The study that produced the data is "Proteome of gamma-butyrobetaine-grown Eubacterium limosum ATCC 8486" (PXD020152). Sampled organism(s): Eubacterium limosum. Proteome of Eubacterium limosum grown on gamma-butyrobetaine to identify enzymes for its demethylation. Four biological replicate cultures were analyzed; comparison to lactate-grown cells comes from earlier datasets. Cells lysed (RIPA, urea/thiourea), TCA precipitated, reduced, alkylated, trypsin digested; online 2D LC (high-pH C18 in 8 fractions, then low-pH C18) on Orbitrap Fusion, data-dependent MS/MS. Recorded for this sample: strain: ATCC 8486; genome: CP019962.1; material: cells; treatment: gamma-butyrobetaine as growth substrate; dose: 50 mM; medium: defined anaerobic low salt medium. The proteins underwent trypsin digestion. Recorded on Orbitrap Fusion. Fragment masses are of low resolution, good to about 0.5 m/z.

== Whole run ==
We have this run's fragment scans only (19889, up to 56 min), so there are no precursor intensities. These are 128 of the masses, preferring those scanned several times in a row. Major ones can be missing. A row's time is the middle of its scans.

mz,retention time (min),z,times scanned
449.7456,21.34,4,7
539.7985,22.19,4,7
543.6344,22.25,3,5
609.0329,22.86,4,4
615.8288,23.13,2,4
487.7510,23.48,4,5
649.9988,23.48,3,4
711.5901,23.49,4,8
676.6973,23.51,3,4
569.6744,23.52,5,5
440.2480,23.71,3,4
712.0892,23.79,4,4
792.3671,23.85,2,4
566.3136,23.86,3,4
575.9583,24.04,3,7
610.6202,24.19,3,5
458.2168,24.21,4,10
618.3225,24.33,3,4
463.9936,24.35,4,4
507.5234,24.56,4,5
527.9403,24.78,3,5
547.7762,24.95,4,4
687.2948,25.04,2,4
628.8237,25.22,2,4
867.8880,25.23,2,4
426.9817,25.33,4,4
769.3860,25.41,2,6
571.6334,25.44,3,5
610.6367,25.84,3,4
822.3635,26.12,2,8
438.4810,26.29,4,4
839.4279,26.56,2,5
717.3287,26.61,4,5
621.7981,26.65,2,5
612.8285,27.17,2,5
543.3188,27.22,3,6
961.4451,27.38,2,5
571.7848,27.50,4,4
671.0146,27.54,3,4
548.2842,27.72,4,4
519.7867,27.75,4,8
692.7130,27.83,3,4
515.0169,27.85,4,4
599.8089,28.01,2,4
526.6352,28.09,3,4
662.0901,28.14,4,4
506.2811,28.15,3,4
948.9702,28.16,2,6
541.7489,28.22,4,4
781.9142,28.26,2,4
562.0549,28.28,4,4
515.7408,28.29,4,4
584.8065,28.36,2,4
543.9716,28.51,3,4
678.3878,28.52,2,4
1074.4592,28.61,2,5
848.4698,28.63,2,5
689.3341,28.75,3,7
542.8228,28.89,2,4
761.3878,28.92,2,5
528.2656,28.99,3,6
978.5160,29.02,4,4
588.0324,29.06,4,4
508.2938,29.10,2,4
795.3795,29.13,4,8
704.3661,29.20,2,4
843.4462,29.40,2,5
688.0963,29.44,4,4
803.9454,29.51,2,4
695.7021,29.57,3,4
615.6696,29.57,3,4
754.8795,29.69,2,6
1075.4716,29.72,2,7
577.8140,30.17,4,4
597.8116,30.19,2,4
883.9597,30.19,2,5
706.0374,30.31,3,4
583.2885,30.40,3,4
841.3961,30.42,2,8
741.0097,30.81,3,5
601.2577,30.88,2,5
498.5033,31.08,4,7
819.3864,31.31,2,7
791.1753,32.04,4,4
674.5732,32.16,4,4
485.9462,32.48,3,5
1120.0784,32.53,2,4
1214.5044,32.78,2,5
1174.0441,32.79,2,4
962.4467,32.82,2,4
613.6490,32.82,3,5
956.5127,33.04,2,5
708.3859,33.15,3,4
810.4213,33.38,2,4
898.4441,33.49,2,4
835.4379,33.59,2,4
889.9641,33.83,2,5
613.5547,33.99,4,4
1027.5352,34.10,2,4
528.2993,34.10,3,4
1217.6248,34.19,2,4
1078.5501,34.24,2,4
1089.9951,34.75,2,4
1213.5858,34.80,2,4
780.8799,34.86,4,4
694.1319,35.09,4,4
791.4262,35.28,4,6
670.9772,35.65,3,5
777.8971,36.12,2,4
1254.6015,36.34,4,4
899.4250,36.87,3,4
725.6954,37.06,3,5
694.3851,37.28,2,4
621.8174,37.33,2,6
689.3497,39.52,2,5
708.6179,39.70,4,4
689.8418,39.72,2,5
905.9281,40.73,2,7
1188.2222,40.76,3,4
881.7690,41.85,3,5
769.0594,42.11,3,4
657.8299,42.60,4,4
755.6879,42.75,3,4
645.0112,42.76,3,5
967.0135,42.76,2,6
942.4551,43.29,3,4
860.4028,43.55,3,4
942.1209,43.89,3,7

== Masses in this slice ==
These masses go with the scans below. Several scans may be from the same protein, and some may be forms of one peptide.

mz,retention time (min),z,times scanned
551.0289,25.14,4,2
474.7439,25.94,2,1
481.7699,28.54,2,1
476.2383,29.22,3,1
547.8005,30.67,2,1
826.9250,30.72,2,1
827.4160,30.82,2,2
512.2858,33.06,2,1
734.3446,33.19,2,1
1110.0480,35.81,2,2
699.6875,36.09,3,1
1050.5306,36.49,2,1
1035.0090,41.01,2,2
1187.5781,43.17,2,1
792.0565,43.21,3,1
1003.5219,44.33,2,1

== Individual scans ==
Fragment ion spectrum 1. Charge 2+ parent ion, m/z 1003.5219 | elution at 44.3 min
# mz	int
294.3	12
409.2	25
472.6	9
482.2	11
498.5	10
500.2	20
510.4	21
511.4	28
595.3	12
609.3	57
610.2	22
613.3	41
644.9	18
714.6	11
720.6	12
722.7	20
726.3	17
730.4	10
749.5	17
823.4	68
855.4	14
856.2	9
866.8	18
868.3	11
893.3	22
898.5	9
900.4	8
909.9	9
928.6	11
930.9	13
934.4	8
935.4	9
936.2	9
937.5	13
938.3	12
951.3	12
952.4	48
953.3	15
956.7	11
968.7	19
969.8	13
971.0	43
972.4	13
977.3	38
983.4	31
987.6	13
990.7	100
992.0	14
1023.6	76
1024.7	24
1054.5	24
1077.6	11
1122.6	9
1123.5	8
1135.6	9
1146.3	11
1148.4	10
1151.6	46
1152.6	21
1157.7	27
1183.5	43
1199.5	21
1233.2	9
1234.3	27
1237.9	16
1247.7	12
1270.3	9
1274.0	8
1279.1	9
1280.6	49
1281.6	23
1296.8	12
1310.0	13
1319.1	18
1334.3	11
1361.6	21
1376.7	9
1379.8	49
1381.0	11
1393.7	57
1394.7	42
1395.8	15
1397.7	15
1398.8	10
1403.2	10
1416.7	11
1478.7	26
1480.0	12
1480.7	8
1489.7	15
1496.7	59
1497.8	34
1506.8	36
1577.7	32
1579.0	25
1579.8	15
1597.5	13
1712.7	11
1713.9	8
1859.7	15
Candidate peptides: {"EDIAAILEQAETIVTDFK": 0.99}
From: Phosphomannomutase/phosphoglucomutase (B2M23_00885, A0AAC9QRH4)
Interpreted peaks: 294.3 is y2, 409.2 is y3, 510.4 is y4, 609.3 is y5, 823.4 is y7, 952.4 is y8, 1023.6 is y9, 1151.6 is y10, 1280.6 is y11, 1393.7 is y12, 1506.8 is y13, 1577.7 is y14, 500.2 is b5, 613.3 is b6, 726.3 is b7, 855.4 is b8, 983.4 is b9, 1054.5 is b10, 1183.5 is b11, 1397.7 is b13, 1496.7 is b14, 1712.7 is b16, 934.4 is y8-18, 935.4 is y8-17, 482.2 is b5-18, 595.3 is b6-18, 1478.7 is b14-18, 1579.8 is b15-18, 610.2 is y5 isotope, 953.3 is y8 isotope, 1024.7 is y9 isotope, 1152.6 is y10 isotope, 1281.6 is y11 isotope, 1394.7 is y12 isotope, 1398.8 is b13 isotope, 1497.8 is b14 isotope

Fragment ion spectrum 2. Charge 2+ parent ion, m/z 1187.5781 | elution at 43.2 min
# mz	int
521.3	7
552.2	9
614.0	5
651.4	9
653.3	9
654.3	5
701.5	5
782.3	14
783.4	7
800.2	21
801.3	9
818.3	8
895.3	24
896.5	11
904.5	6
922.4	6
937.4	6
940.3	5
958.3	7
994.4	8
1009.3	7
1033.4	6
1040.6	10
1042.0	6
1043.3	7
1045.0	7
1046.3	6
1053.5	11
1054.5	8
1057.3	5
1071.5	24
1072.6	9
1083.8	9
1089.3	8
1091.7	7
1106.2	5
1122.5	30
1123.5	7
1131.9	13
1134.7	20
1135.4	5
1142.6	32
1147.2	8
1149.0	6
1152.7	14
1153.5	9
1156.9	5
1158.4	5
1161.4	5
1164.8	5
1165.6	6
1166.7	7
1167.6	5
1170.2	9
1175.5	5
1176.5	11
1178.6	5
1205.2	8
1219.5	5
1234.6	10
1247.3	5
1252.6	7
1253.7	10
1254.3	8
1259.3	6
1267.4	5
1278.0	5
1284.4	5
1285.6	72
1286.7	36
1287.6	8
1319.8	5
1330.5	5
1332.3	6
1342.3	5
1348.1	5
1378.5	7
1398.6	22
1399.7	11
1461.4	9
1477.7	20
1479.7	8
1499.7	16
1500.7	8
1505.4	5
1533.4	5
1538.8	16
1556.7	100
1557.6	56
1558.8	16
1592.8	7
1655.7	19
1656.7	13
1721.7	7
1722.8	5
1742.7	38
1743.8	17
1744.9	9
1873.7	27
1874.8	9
Candidate peptides: {"NEGSIMSVGTIYNILETFEEK": 0.99}
From: Fur family transcriptional regulator (B2M23_10235, A0A0U3G785)
Interpreted peaks: 552.2 is y4, 653.3 is y5, 782.3 is y6, 895.3 is y7, 1122.5 is y9, 1285.6 is y10, 1398.6 is y11, 1499.7 is y12, 1556.7 is y13, 1655.7 is y14, 1742.7 is y15, 1873.7 is y16, 937.4 is y16^2, 818.3 is b8, 1089.3 is b11, 1252.6 is b12, 1479.7 is b14, 1592.8 is b15, 1721.7 is b16, 1538.8 is y13-18, 800.2 is b8-18, 958.3 is b10-18, 1234.6 is b12-18, 1178.6 is parent-18^2, 654.3 is y5 isotope, 783.4 is y6 isotope, 896.5 is y7 isotope, 1123.5 is y9 isotope, 1286.7 is y10 isotope, 1399.7 is y11 isotope, 1500.7 is y12 isotope, 1557.6 is y13 isotope, 1656.7 is y14 isotope, 1722.8 is b16 isotope, 1743.8 is y15 isotope, 1874.8 is y16 isotope

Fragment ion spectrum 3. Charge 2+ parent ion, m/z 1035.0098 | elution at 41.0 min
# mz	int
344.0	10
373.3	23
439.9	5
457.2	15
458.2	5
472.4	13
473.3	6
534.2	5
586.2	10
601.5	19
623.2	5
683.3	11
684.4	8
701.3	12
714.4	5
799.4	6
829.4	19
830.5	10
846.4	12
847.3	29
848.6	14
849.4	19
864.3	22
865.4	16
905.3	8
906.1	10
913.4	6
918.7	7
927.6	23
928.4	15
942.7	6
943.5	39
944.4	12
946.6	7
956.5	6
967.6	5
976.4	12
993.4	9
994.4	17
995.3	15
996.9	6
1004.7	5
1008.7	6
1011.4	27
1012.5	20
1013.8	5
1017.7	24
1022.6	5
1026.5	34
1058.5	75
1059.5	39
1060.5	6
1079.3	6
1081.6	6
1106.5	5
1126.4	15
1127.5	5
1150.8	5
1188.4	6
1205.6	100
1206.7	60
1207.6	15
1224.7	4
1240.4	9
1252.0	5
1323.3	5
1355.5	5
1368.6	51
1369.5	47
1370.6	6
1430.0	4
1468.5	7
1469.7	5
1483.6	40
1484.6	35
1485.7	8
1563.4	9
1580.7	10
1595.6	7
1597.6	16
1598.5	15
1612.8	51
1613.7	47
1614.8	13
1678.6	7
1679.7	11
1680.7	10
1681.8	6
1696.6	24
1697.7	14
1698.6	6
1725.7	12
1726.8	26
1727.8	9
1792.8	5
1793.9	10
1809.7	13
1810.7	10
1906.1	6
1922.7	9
Candidate peptides: {"TNQIEDYFDNDLEVLLK": 0.99}
From: Fur family transcriptional regulator (B2M23_10235, A0A0U3G785)
Interpreted peaks: 373.3 is y3, 601.5 is y5, 714.4 is y6, 829.4 is y7, 943.5 is y8, 1058.5 is y9, 1205.6 is y10, 1368.6 is y11, 1483.6 is y12, 1612.8 is y13, 1725.7 is y14, 927.6 is y15^2, 344.0 is b3, 457.2 is b4, 586.2 is b5, 701.3 is b6, 864.3 is b7, 1011.4 is b8, 1126.4 is b9, 1240.4 is b10, 1355.5 is b11, 1468.5 is b12, 1597.6 is b13, 1696.6 is b14, 1809.7 is b15, 1922.7 is b16, 1595.6 is y13-17, 683.3 is b6-18, 846.4 is b7-18, 847.3 is b7-17, 993.4 is b8-18, 994.4 is b8-17, 1678.6 is b14-18, 1679.7 is b14-17, 1792.8 is b15-17, 472.4 is y4 or y8^2, 458.2 is b4 isotope, 830.5 is y7 isotope, 865.4 is b7 isotope, 944.4 is y8 isotope, 1012.5 is b8 isotope, 1059.5 is y9 isotope, 1127.5 is b9 isotope, 1206.7 is y10 isotope, 1369.5 is y11 isotope, 1469.7 is b12 isotope, 1484.6 is y12 isotope, 1598.5 is b13 isotope, 1613.7 is y13 isotope, 1680.7 is b14-17 isotope, 1697.7 is b14 isotope, 1810.7 is b15 isotope

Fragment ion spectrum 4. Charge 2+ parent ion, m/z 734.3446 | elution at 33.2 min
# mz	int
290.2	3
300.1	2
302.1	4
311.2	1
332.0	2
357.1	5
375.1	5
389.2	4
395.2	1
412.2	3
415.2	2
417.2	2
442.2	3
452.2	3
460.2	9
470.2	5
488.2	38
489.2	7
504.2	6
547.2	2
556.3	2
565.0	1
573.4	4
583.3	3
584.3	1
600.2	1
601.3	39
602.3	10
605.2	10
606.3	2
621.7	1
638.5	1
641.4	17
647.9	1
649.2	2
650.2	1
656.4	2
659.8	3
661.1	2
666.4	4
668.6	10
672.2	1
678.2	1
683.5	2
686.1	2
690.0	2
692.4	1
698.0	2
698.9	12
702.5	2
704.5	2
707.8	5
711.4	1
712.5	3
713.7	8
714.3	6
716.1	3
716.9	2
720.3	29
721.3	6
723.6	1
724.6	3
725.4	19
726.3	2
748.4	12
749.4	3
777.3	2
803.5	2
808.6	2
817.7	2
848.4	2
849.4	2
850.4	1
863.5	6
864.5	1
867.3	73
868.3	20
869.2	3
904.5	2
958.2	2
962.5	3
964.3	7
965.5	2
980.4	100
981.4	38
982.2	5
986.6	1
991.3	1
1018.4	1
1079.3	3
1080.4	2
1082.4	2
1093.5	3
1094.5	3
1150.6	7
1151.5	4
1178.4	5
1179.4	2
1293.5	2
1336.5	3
Candidate peptides: {"ADMGIIFDTDVDR": 0.99}
From: Phosphomannomutase/phosphoglucomutase (B2M23_00885, A0AAC9QRH4)
Interpreted peaks: 389.2 is y3, 504.2 is y4, 605.2 is y5, 720.3 is y6, 867.3 is y7, 980.4 is y8, 1093.5 is y9, 1150.6 is y10, 641.4 is y11^2, 698.9 is y12^2, 375.1 is b4, 488.2 is b5, 601.3 is b6, 748.4 is b7, 863.5 is b8, 964.3 is b9, 1079.3 is b10, 1178.4 is b11, 962.5 is y8-18, 357.1 is b4-18, 470.2 is b5-18, 583.3 is b6-18, 460.2 is a5, 725.4 is parent-18^2, 489.2 is b5 isotope, 584.3 is b6-18 isotope, 602.3 is b6 isotope, 606.3 is y5 isotope, 721.3 is y6 isotope, 749.4 is b7 isotope, 864.5 is b8 isotope, 868.3 is y7 isotope, 965.5 is b9 isotope, 981.4 is y8 isotope, 1080.4 is b10 isotope, 1094.5 is y9 isotope, 1151.5 is y10 isotope, 1179.4 is b11 isotope

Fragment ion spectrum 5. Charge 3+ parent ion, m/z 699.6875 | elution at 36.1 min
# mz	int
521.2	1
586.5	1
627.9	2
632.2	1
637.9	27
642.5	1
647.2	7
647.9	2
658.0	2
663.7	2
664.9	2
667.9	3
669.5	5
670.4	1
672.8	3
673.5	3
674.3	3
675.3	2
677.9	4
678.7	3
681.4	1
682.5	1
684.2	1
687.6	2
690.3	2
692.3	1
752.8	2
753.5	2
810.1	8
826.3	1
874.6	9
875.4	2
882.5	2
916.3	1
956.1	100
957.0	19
Candidate peptides: {"SVYENVAYAMEIIGRPER": 0.90}
From: Cell division ATP-binding protein FtsE (ftsE, A0AAC9QW66)
Interpreted peaks: 667.9 is y11^2, 810.1 is y14^2, 874.6 is y15^2, 956.1 is y16^2, 637.9 is y16^3

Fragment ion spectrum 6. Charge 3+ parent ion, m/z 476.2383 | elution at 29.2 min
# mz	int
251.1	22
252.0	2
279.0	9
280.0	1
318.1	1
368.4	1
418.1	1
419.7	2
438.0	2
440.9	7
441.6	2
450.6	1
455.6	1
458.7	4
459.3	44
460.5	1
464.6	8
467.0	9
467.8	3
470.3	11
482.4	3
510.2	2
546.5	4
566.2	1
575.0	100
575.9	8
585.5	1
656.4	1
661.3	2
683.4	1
Candidate peptides: {"DYGQEVLDGFRK": 0.99}
From: Phosphomannomutase/phosphoglucomutase (B2M23_00885, A0AAC9QRH4)
Interpreted peaks: 482.4 is y8^2, 546.5 is y9^2, 575.0 is y10^2, 464.6 is b4

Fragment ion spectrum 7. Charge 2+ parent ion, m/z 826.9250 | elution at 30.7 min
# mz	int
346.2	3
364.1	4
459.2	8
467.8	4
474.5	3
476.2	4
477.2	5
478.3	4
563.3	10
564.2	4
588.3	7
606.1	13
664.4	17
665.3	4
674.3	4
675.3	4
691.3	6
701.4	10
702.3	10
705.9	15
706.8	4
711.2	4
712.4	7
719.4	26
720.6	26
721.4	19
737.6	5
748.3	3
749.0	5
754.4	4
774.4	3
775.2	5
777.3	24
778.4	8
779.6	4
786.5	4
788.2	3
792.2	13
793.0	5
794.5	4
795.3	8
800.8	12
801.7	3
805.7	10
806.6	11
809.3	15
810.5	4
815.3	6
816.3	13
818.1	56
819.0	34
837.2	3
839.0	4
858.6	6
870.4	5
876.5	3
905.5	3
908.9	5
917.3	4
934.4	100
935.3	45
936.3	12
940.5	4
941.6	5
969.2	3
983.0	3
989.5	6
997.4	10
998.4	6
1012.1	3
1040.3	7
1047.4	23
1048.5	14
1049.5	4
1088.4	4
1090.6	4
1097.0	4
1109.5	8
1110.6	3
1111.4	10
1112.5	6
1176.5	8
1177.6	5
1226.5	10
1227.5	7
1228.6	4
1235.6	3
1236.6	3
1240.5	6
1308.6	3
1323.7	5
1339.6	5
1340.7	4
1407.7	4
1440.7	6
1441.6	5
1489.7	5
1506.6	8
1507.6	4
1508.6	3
Candidate peptides: {"VLTLDNGYLTSDDVK": 0.99}
From: Cell division ATP-binding protein FtsE (ftsE, A0AAC9QW66)
Interpreted peaks: 476.2 is y4, 563.3 is y5, 664.4 is y6, 940.5 is y8, 997.4 is y9, 1111.4 is y10, 1226.5 is y11, 1339.6 is y12, 1440.7 is y13, 876.5 is b8, 989.5 is b9, 1090.6 is b10, 1177.6 is b11, 1407.7 is b13, 1506.6 is b14, 459.2 is y4-17, 1489.7 is b14-17, 777.3 is y7 or y14^2, 818.1 is parent-18^2, 564.2 is y5 isotope, 665.3 is y6 isotope, 998.4 is y9 isotope, 1112.5 is y10 isotope, 1227.5 is y11 isotope, 1340.7 is y12 isotope, 1441.6 is y13 isotope, 1507.6 is b14 isotope

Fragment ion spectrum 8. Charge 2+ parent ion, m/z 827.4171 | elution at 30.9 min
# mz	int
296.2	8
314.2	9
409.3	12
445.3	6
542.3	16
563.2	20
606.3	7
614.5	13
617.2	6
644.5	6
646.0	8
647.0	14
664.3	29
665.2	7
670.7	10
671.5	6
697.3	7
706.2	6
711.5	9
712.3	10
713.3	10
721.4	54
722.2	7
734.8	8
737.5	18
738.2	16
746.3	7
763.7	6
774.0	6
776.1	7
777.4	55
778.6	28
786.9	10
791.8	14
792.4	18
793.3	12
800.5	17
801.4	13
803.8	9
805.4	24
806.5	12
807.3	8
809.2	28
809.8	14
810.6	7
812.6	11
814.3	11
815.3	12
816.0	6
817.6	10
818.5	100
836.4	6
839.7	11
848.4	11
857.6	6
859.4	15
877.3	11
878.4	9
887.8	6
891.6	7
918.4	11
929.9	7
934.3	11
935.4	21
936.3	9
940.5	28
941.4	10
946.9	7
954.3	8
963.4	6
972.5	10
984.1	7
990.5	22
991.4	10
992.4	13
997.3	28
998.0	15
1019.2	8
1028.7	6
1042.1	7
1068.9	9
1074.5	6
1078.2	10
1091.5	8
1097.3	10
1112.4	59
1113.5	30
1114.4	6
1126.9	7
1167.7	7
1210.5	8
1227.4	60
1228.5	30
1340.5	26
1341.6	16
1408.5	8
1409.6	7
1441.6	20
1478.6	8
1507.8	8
Against scan 7, the neutral mass is about 0.98 Da heavier. Shared peaks include that scan's y5, y6, y8 and y9.
Candidate peptides: {"VLTLDN[Deamidated]GYLTSDDVK": 0.95}
From: Cell division ATP-binding protein FtsE (ftsE, A0AAC9QW66)
Interpreted peaks: 563.2 is y5, 664.3 is y6, 777.4 is y7, 940.5 is y8, 997.3 is y9, 1112.4 is y10, 1227.4 is y11, 614.5 is y11^2, 1340.5 is y12, 1441.6 is y13, 721.4 is y13^2, 314.2 is b3, 542.3 is b5, 877.3 is b8, 990.5 is b9, 1091.5 is b10, 1408.5 is b13, 1507.8 is b14, 1210.5 is y11-17, 296.2 is b3-18, 409.3 is b4-18, 697.3 is b7-17, 859.4 is b8-18, 972.5 is b9-18, 1074.5 is b10-17, 818.5 is parent-18^2, 665.2 is y6 isotope, 778.6 is y7 isotope, 941.4 is y8 isotope, 991.4 is b9 isotope, 1113.5 is y10 isotope, 1228.5 is y11 isotope, 1341.6 is y12 isotope, 1409.6 is b13 isotope

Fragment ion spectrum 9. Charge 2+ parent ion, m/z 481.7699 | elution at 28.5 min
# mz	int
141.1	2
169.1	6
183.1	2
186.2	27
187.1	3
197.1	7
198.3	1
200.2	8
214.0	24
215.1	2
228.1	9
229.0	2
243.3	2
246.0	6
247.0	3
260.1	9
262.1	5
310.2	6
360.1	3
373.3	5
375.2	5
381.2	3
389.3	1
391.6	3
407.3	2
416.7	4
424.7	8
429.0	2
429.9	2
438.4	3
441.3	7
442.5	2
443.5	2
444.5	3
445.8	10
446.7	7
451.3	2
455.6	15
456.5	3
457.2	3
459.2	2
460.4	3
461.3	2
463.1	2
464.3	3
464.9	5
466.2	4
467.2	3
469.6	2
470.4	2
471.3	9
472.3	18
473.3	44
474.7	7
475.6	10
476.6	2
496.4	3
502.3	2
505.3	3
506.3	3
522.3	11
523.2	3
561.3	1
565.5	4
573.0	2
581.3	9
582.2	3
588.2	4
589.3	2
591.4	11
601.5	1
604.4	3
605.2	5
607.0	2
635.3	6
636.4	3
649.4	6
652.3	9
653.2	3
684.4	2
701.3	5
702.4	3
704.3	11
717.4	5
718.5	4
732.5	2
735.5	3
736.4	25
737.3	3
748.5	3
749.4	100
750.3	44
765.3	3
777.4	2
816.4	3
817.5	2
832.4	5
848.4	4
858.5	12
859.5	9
Candidate peptides: {"NVNLFIDK": 0.99}
From: Cell division ATP-binding protein FtsE (ftsE, A0AAC9QW66)
Interpreted peaks: 262.1 is y2, 375.2 is y3, 522.3 is y4, 635.3 is y5, 749.4 is y6, 848.4 is y7, 424.7 is y7^2, 214.0 is b2, 441.3 is b4, 588.2 is b5, 701.3 is b6, 816.4 is b7, 197.1 is b2-17, 310.2 is b3-18, 186.2 is a2, 442.5 is b4 isotope, 523.2 is y4 isotope, 589.3 is b5 isotope, 636.4 is y5 isotope, 702.4 is b6 isotope, 750.3 is y6 isotope

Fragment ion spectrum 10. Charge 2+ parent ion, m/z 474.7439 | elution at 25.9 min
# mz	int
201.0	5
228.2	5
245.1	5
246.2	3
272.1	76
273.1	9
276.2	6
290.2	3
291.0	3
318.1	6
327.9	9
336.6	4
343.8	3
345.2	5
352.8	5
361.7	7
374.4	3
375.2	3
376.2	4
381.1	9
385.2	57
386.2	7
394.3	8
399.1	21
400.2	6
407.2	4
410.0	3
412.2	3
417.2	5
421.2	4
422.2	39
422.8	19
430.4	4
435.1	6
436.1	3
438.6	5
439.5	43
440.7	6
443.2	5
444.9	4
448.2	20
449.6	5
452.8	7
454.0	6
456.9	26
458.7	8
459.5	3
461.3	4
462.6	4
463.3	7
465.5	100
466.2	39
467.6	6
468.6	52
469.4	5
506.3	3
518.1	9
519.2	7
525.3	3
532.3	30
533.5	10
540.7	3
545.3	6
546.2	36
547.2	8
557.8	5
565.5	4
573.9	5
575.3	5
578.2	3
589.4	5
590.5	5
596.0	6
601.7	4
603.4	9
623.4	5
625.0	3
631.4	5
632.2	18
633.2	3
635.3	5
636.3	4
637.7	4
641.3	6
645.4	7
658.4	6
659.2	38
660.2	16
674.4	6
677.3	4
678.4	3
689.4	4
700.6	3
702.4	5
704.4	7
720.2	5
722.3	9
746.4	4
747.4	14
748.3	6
Candidate peptides: {"EDTAFIPR": 0.90}
From: Phosphomannomutase/phosphoglucomutase (B2M23_00885, A0AAC9QRH4)
Interpreted peaks: 272.1 is y2, 385.2 is y3, 532.3 is y4, 603.4 is y5, 704.4 is y6, 245.1 is b2, 677.3 is b6, 327.9 is b3-18, 399.1 is b4-18, 546.2 is b5-18, 659.2 is b6-18, 318.1 is a3, 465.5 is parent-18^2, 386.2 is y3 isotope, 400.2 is b4-18 isotope, 533.5 is y4 isotope, 547.2 is b5-18 isotope, 660.2 is b6-18 isotope

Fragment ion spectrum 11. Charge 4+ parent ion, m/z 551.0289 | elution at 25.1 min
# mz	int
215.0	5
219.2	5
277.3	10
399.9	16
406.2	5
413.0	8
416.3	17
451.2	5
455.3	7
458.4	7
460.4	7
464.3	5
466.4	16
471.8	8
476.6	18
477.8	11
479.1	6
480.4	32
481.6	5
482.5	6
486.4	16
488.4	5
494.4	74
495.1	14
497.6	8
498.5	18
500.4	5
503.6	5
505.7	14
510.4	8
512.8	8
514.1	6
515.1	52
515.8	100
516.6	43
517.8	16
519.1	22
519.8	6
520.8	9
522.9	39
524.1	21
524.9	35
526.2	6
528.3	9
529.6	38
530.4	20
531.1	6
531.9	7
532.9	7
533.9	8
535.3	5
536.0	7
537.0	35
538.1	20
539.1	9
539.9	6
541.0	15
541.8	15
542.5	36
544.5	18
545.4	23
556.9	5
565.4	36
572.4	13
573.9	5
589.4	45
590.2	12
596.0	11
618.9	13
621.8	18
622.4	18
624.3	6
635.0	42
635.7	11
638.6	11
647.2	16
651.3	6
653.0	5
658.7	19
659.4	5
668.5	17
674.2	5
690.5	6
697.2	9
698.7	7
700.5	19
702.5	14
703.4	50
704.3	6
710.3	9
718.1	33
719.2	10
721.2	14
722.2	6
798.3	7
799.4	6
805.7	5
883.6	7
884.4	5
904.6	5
Candidate peptides: {"LNAHGVETHLAMETSGHGAIR": 0.99}
From: Phosphomannomutase/phosphoglucomutase (B2M23_00885, A0AAC9QRH4)
Interpreted peaks: 416.3 is y4, 277.3 is y5^2, 697.2 is y7, 798.3 is y8, 399.9 is y8^2, 529.6 is y10^2, 565.4 is y11^2, 621.8 is y12^2, 690.5 is y13^2, 494.4 is y14^3, 883.6 is y17^2, 589.4 is y17^3, 635.0 is y18^3, 721.2 is b7, 480.4 is b9^2, 537.0 is b10^2, 572.4 is b11^2, 702.5 is b13^2, 703.4 is b7-18, 722.2 is b7 isotope

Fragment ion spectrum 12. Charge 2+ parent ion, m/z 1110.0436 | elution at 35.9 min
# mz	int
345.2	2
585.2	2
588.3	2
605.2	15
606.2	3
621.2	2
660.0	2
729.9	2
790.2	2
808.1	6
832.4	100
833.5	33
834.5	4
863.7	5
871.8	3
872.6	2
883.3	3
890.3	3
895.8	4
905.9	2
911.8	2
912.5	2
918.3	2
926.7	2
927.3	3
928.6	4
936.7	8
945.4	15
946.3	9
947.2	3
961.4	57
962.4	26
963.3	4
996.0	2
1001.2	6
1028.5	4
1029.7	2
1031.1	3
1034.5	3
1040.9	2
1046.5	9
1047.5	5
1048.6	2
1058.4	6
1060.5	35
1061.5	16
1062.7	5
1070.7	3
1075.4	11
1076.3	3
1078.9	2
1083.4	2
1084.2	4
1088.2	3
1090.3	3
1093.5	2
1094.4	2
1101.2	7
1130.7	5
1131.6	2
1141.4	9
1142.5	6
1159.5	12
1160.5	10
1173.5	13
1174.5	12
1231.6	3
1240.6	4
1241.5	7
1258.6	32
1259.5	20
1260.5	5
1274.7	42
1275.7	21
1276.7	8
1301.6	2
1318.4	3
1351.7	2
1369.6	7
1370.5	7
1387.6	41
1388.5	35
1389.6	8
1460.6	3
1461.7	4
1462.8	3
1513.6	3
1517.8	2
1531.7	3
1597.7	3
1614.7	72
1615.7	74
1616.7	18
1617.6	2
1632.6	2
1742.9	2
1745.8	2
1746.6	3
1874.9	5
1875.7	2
Candidate peptides: {"FAEEQPGWTIVEPNFEGIR": 0.99}
From: Phosphomannomutase/phosphoglucomutase (B2M23_00885, A0AAC9QRH4)
Interpreted peaks: 345.2 is y3, 832.4 is y7, 961.4 is y8, 1060.5 is y9, 1173.5 is y10, 1274.7 is y11, 1517.8 is y13, 1614.7 is y14, 808.1 is y14^2, 1742.9 is y15, 605.2 is b5, 945.4 is b8, 1046.5 is b9, 1159.5 is b10, 1258.6 is b11, 1387.6 is b12, 1745.8 is b15, 1874.9 is b16, 1597.7 is y14-17, 588.3 is b5-17, 927.3 is b8-18, 1141.4 is b10-18, 1240.6 is b11-18, 1241.5 is b11-17, 1369.6 is b12-18, 1370.5 is b12-17, 606.2 is b5 isotope, 833.5 is y7 isotope, 946.3 is b8 isotope, 962.4 is y8 isotope, 1047.5 is b9 isotope, 1061.5 is y9 isotope, 1160.5 is b10 isotope, 1174.5 is y10 isotope, 1259.5 is b11 isotope, 1275.7 is y11 isotope, 1388.5 is b12 isotope, 1615.7 is y14 isotope, 1875.7 is b16 isotope

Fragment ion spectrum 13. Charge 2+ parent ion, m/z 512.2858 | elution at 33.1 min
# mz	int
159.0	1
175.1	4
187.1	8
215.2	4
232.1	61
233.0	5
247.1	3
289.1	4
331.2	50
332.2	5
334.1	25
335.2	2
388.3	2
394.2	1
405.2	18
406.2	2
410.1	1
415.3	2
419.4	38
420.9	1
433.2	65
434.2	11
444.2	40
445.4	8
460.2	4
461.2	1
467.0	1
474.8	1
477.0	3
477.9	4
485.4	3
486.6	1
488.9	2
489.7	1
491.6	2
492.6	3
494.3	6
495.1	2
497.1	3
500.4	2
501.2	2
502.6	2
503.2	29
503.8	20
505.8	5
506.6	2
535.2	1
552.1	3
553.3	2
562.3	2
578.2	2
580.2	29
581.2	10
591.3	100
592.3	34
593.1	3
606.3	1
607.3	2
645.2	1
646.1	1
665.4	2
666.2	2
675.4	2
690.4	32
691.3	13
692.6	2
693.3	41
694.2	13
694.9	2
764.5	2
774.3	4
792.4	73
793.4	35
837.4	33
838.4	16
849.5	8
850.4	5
Candidate peptides: {"GEFVFLVGR": 0.99}
From: Cell division ATP-binding protein FtsE (ftsE, A0AAC9QW66)
Interpreted peaks: 175.1 is y1, 232.1 is y2, 331.2 is y3, 444.2 is y4, 591.3 is y5, 690.4 is y6, 837.4 is y7, 419.4 is y7^2, 187.1 is b2, 334.1 is b3, 433.2 is b4, 580.2 is b5, 693.3 is b6, 792.4 is b7, 849.5 is b8, 774.3 is b7-18, 405.2 is a4, 503.2 is parent-18^2, 434.2 is b4 isotope, 445.4 is y4 isotope, 581.2 is b5 isotope, 592.3 is y5 isotope, 691.3 is y6 isotope, 694.2 is b6 isotope, 793.4 is b7 isotope, 838.4 is y7 isotope, 850.4 is b8 isotope

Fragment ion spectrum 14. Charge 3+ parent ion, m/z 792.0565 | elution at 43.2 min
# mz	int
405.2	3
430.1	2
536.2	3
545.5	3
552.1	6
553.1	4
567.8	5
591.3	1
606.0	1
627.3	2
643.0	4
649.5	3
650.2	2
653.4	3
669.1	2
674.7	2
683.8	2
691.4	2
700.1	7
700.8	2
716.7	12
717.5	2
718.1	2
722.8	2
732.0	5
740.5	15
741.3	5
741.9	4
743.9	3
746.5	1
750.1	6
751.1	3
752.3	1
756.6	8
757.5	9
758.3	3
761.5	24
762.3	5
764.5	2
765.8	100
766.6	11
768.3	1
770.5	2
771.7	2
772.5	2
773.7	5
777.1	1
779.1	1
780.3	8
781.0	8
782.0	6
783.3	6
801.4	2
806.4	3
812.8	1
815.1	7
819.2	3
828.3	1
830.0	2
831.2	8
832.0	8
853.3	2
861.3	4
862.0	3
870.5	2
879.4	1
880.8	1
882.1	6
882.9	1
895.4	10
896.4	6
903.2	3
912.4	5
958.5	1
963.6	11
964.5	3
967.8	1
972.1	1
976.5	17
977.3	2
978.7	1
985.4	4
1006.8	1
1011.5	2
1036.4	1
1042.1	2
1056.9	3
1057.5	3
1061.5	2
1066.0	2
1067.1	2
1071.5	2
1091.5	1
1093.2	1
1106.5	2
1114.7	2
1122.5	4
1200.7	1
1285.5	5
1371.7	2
The same neutral mass as scan 2, at another charge and at about the same time. Recurring here: scan 2's y4, y5, y7, y9 and y10.
Candidate peptides: {"NEGSIMSVGTIYNILETFEEK": 0.99}
From: Fur family transcriptional regulator (B2M23_10235, A0A0U3G785)
Interpreted peaks: 405.2 is y3, 552.1 is y4, 653.4 is y5, 895.4 is y7, 1122.5 is y9, 1285.5 is y10, 1066.0 is y19^2, 683.8 is b13^2, 740.5 is b14^2, 976.5 is b10 or b18-18^2, 896.4 is y7 isotope

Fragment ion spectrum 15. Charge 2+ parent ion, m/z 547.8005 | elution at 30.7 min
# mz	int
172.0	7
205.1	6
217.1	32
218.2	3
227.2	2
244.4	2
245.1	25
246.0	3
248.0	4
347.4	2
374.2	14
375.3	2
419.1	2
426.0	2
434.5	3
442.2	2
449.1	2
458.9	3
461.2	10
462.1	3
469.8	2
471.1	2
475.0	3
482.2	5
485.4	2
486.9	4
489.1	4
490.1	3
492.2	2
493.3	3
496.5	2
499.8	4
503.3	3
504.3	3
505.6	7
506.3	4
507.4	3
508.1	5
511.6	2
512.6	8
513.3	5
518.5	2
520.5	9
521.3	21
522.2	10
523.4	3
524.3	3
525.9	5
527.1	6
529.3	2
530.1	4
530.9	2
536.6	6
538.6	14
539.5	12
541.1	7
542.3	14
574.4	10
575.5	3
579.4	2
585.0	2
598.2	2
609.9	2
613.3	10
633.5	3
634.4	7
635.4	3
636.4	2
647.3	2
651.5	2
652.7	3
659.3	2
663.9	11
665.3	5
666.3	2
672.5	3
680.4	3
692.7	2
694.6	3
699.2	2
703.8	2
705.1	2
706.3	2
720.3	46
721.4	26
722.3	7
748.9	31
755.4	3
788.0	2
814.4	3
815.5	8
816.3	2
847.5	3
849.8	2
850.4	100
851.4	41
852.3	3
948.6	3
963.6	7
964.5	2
Candidate peptides: {"MIEFINVTK": 0.99}
From: Cell division ATP-binding protein FtsE (ftsE, A0AAC9QW66)
Interpreted peaks: 461.2 is y4, 574.4 is y5, 850.4 is y7, 963.6 is y8, 245.1 is b2, 374.2 is b3, 521.3 is b4, 634.4 is b5, 847.5 is b7, 948.6 is b8, 503.3 is b4-18, 217.1 is a2, 720.3 is a6, 375.3 is b3 isotope, 462.1 is y4 isotope, 575.5 is y5 isotope, 635.4 is b5 isotope, 851.4 is y7 isotope, 964.5 is y8 isotope

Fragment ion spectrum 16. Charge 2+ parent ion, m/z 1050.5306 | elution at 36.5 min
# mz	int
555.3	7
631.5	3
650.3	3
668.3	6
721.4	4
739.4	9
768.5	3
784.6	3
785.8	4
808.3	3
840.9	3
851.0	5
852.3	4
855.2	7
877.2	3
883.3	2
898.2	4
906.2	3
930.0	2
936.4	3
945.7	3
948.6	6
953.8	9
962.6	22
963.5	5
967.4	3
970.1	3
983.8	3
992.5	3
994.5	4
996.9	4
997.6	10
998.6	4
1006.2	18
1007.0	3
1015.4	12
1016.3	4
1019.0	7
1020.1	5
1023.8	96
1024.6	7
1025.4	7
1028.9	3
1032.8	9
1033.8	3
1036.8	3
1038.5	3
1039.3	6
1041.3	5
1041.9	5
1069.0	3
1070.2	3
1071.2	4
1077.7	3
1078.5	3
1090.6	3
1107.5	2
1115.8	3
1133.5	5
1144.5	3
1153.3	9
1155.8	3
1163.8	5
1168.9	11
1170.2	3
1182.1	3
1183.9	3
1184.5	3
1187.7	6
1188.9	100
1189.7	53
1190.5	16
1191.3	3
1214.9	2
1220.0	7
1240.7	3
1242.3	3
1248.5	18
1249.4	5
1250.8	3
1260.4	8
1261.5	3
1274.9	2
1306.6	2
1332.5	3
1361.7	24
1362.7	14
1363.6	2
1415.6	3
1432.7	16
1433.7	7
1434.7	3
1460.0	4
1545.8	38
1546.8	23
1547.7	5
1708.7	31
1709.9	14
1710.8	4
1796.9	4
Candidate peptides: {"LPEDVTLDHLDIALYSQSA": 0.99}
From: Fur family transcriptional regulator (B2M23_10235, A0A0U3G785)
Interpreted peaks: 555.3 is y5, 668.3 is y6, 739.4 is y7, 967.4 is y9, 1332.5 is y12, 1546.8 is y14, 768.5 is b7, 883.3 is b8, 1133.5 is b10, 1248.5 is b11, 1361.7 is b12, 1432.7 is b13, 1545.8 is b14, 1708.7 is b15, 962.6 is b17^2, 1006.2 is b18^2, 650.3 is y6-18, 721.4 is y7-18, 1249.4 is b11 isotope, 1362.7 is b12 isotope, 1433.7 is b13 isotope, 1547.7 is y14 isotope, 1709.9 is b15 isotope

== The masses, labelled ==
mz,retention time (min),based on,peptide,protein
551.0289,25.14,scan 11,LNAHGVETHLAMETSGHGAIR,Phosphomannomutase/phosphoglucomutase (A0AAC9QRH4)
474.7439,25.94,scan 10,EDTAFIPR,Phosphomannomutase/phosphoglucomutase (A0AAC9QRH4)
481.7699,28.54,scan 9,NVNLFIDK,ftsE
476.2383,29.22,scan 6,DYGQEVLDGFRK,Phosphomannomutase/phosphoglucomutase (A0AAC9QRH4)
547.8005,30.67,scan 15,MIEFINVTK,ftsE
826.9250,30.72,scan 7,VLTLDNGYLTSDDVK,ftsE
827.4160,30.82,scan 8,VLTLDN[Deamidated]GYLTSDDVK,ftsE
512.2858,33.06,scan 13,GEFVFLVGR,ftsE
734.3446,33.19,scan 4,ADMGIIFDTDVDR,Phosphomannomutase/phosphoglucomutase (A0AAC9QRH4)
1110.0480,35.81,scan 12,FAEEQPGWTIVEPNFEGIR,Phosphomannomutase/phosphoglucomutase (A0AAC9QRH4)
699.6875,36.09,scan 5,SVYENVAYAMEIIGRPER,ftsE
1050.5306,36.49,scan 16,LPEDVTLDHLDIALYSQSA,Fur family transcriptional regulator (A0A0U3G785)
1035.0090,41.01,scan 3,TNQIEDYFDNDLEVLLK,Fur family transcriptional regulator (A0A0U3G785)
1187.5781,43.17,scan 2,NEGSIMSVGTIYNILETFEEK,Fur family transcriptional regulator (A0A0U3G785)
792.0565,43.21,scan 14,NEGSIMSVGTIYNILETFEEK,Fur family transcriptional regulator (A0A0U3G785)
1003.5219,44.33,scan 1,EDIAAILEQAETIVTDFK,Phosphomannomutase/phosphoglucomutase (A0AAC9QRH4)

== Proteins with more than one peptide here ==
- Scans 1, 4, 6, 10, 11 and 12: 6 peptides of Phosphomannomutase/phosphoglucomutase (B2M23_00885, A0AAC9QRH4). These scans cover residues 137-154, 160-167, 252-264, 335-355 and 411-441 of its 494 residues.
- Scans 2, 3, 14 and 16: 3 peptides of Fur family transcriptional regulator (B2M23_10235, A0A0U3G785). These scans cover residues 48-68, 98-114 and 121-139 of its 139 residues.
- Scans 5, 7, 8, 9, 13 and 15: 5 peptides of Cell division ATP-binding protein FtsE (ftsE, A0AAC9QW66). These scans cover residues 1-9, 21-37, 96-113 and 208-222 of its 229 residues.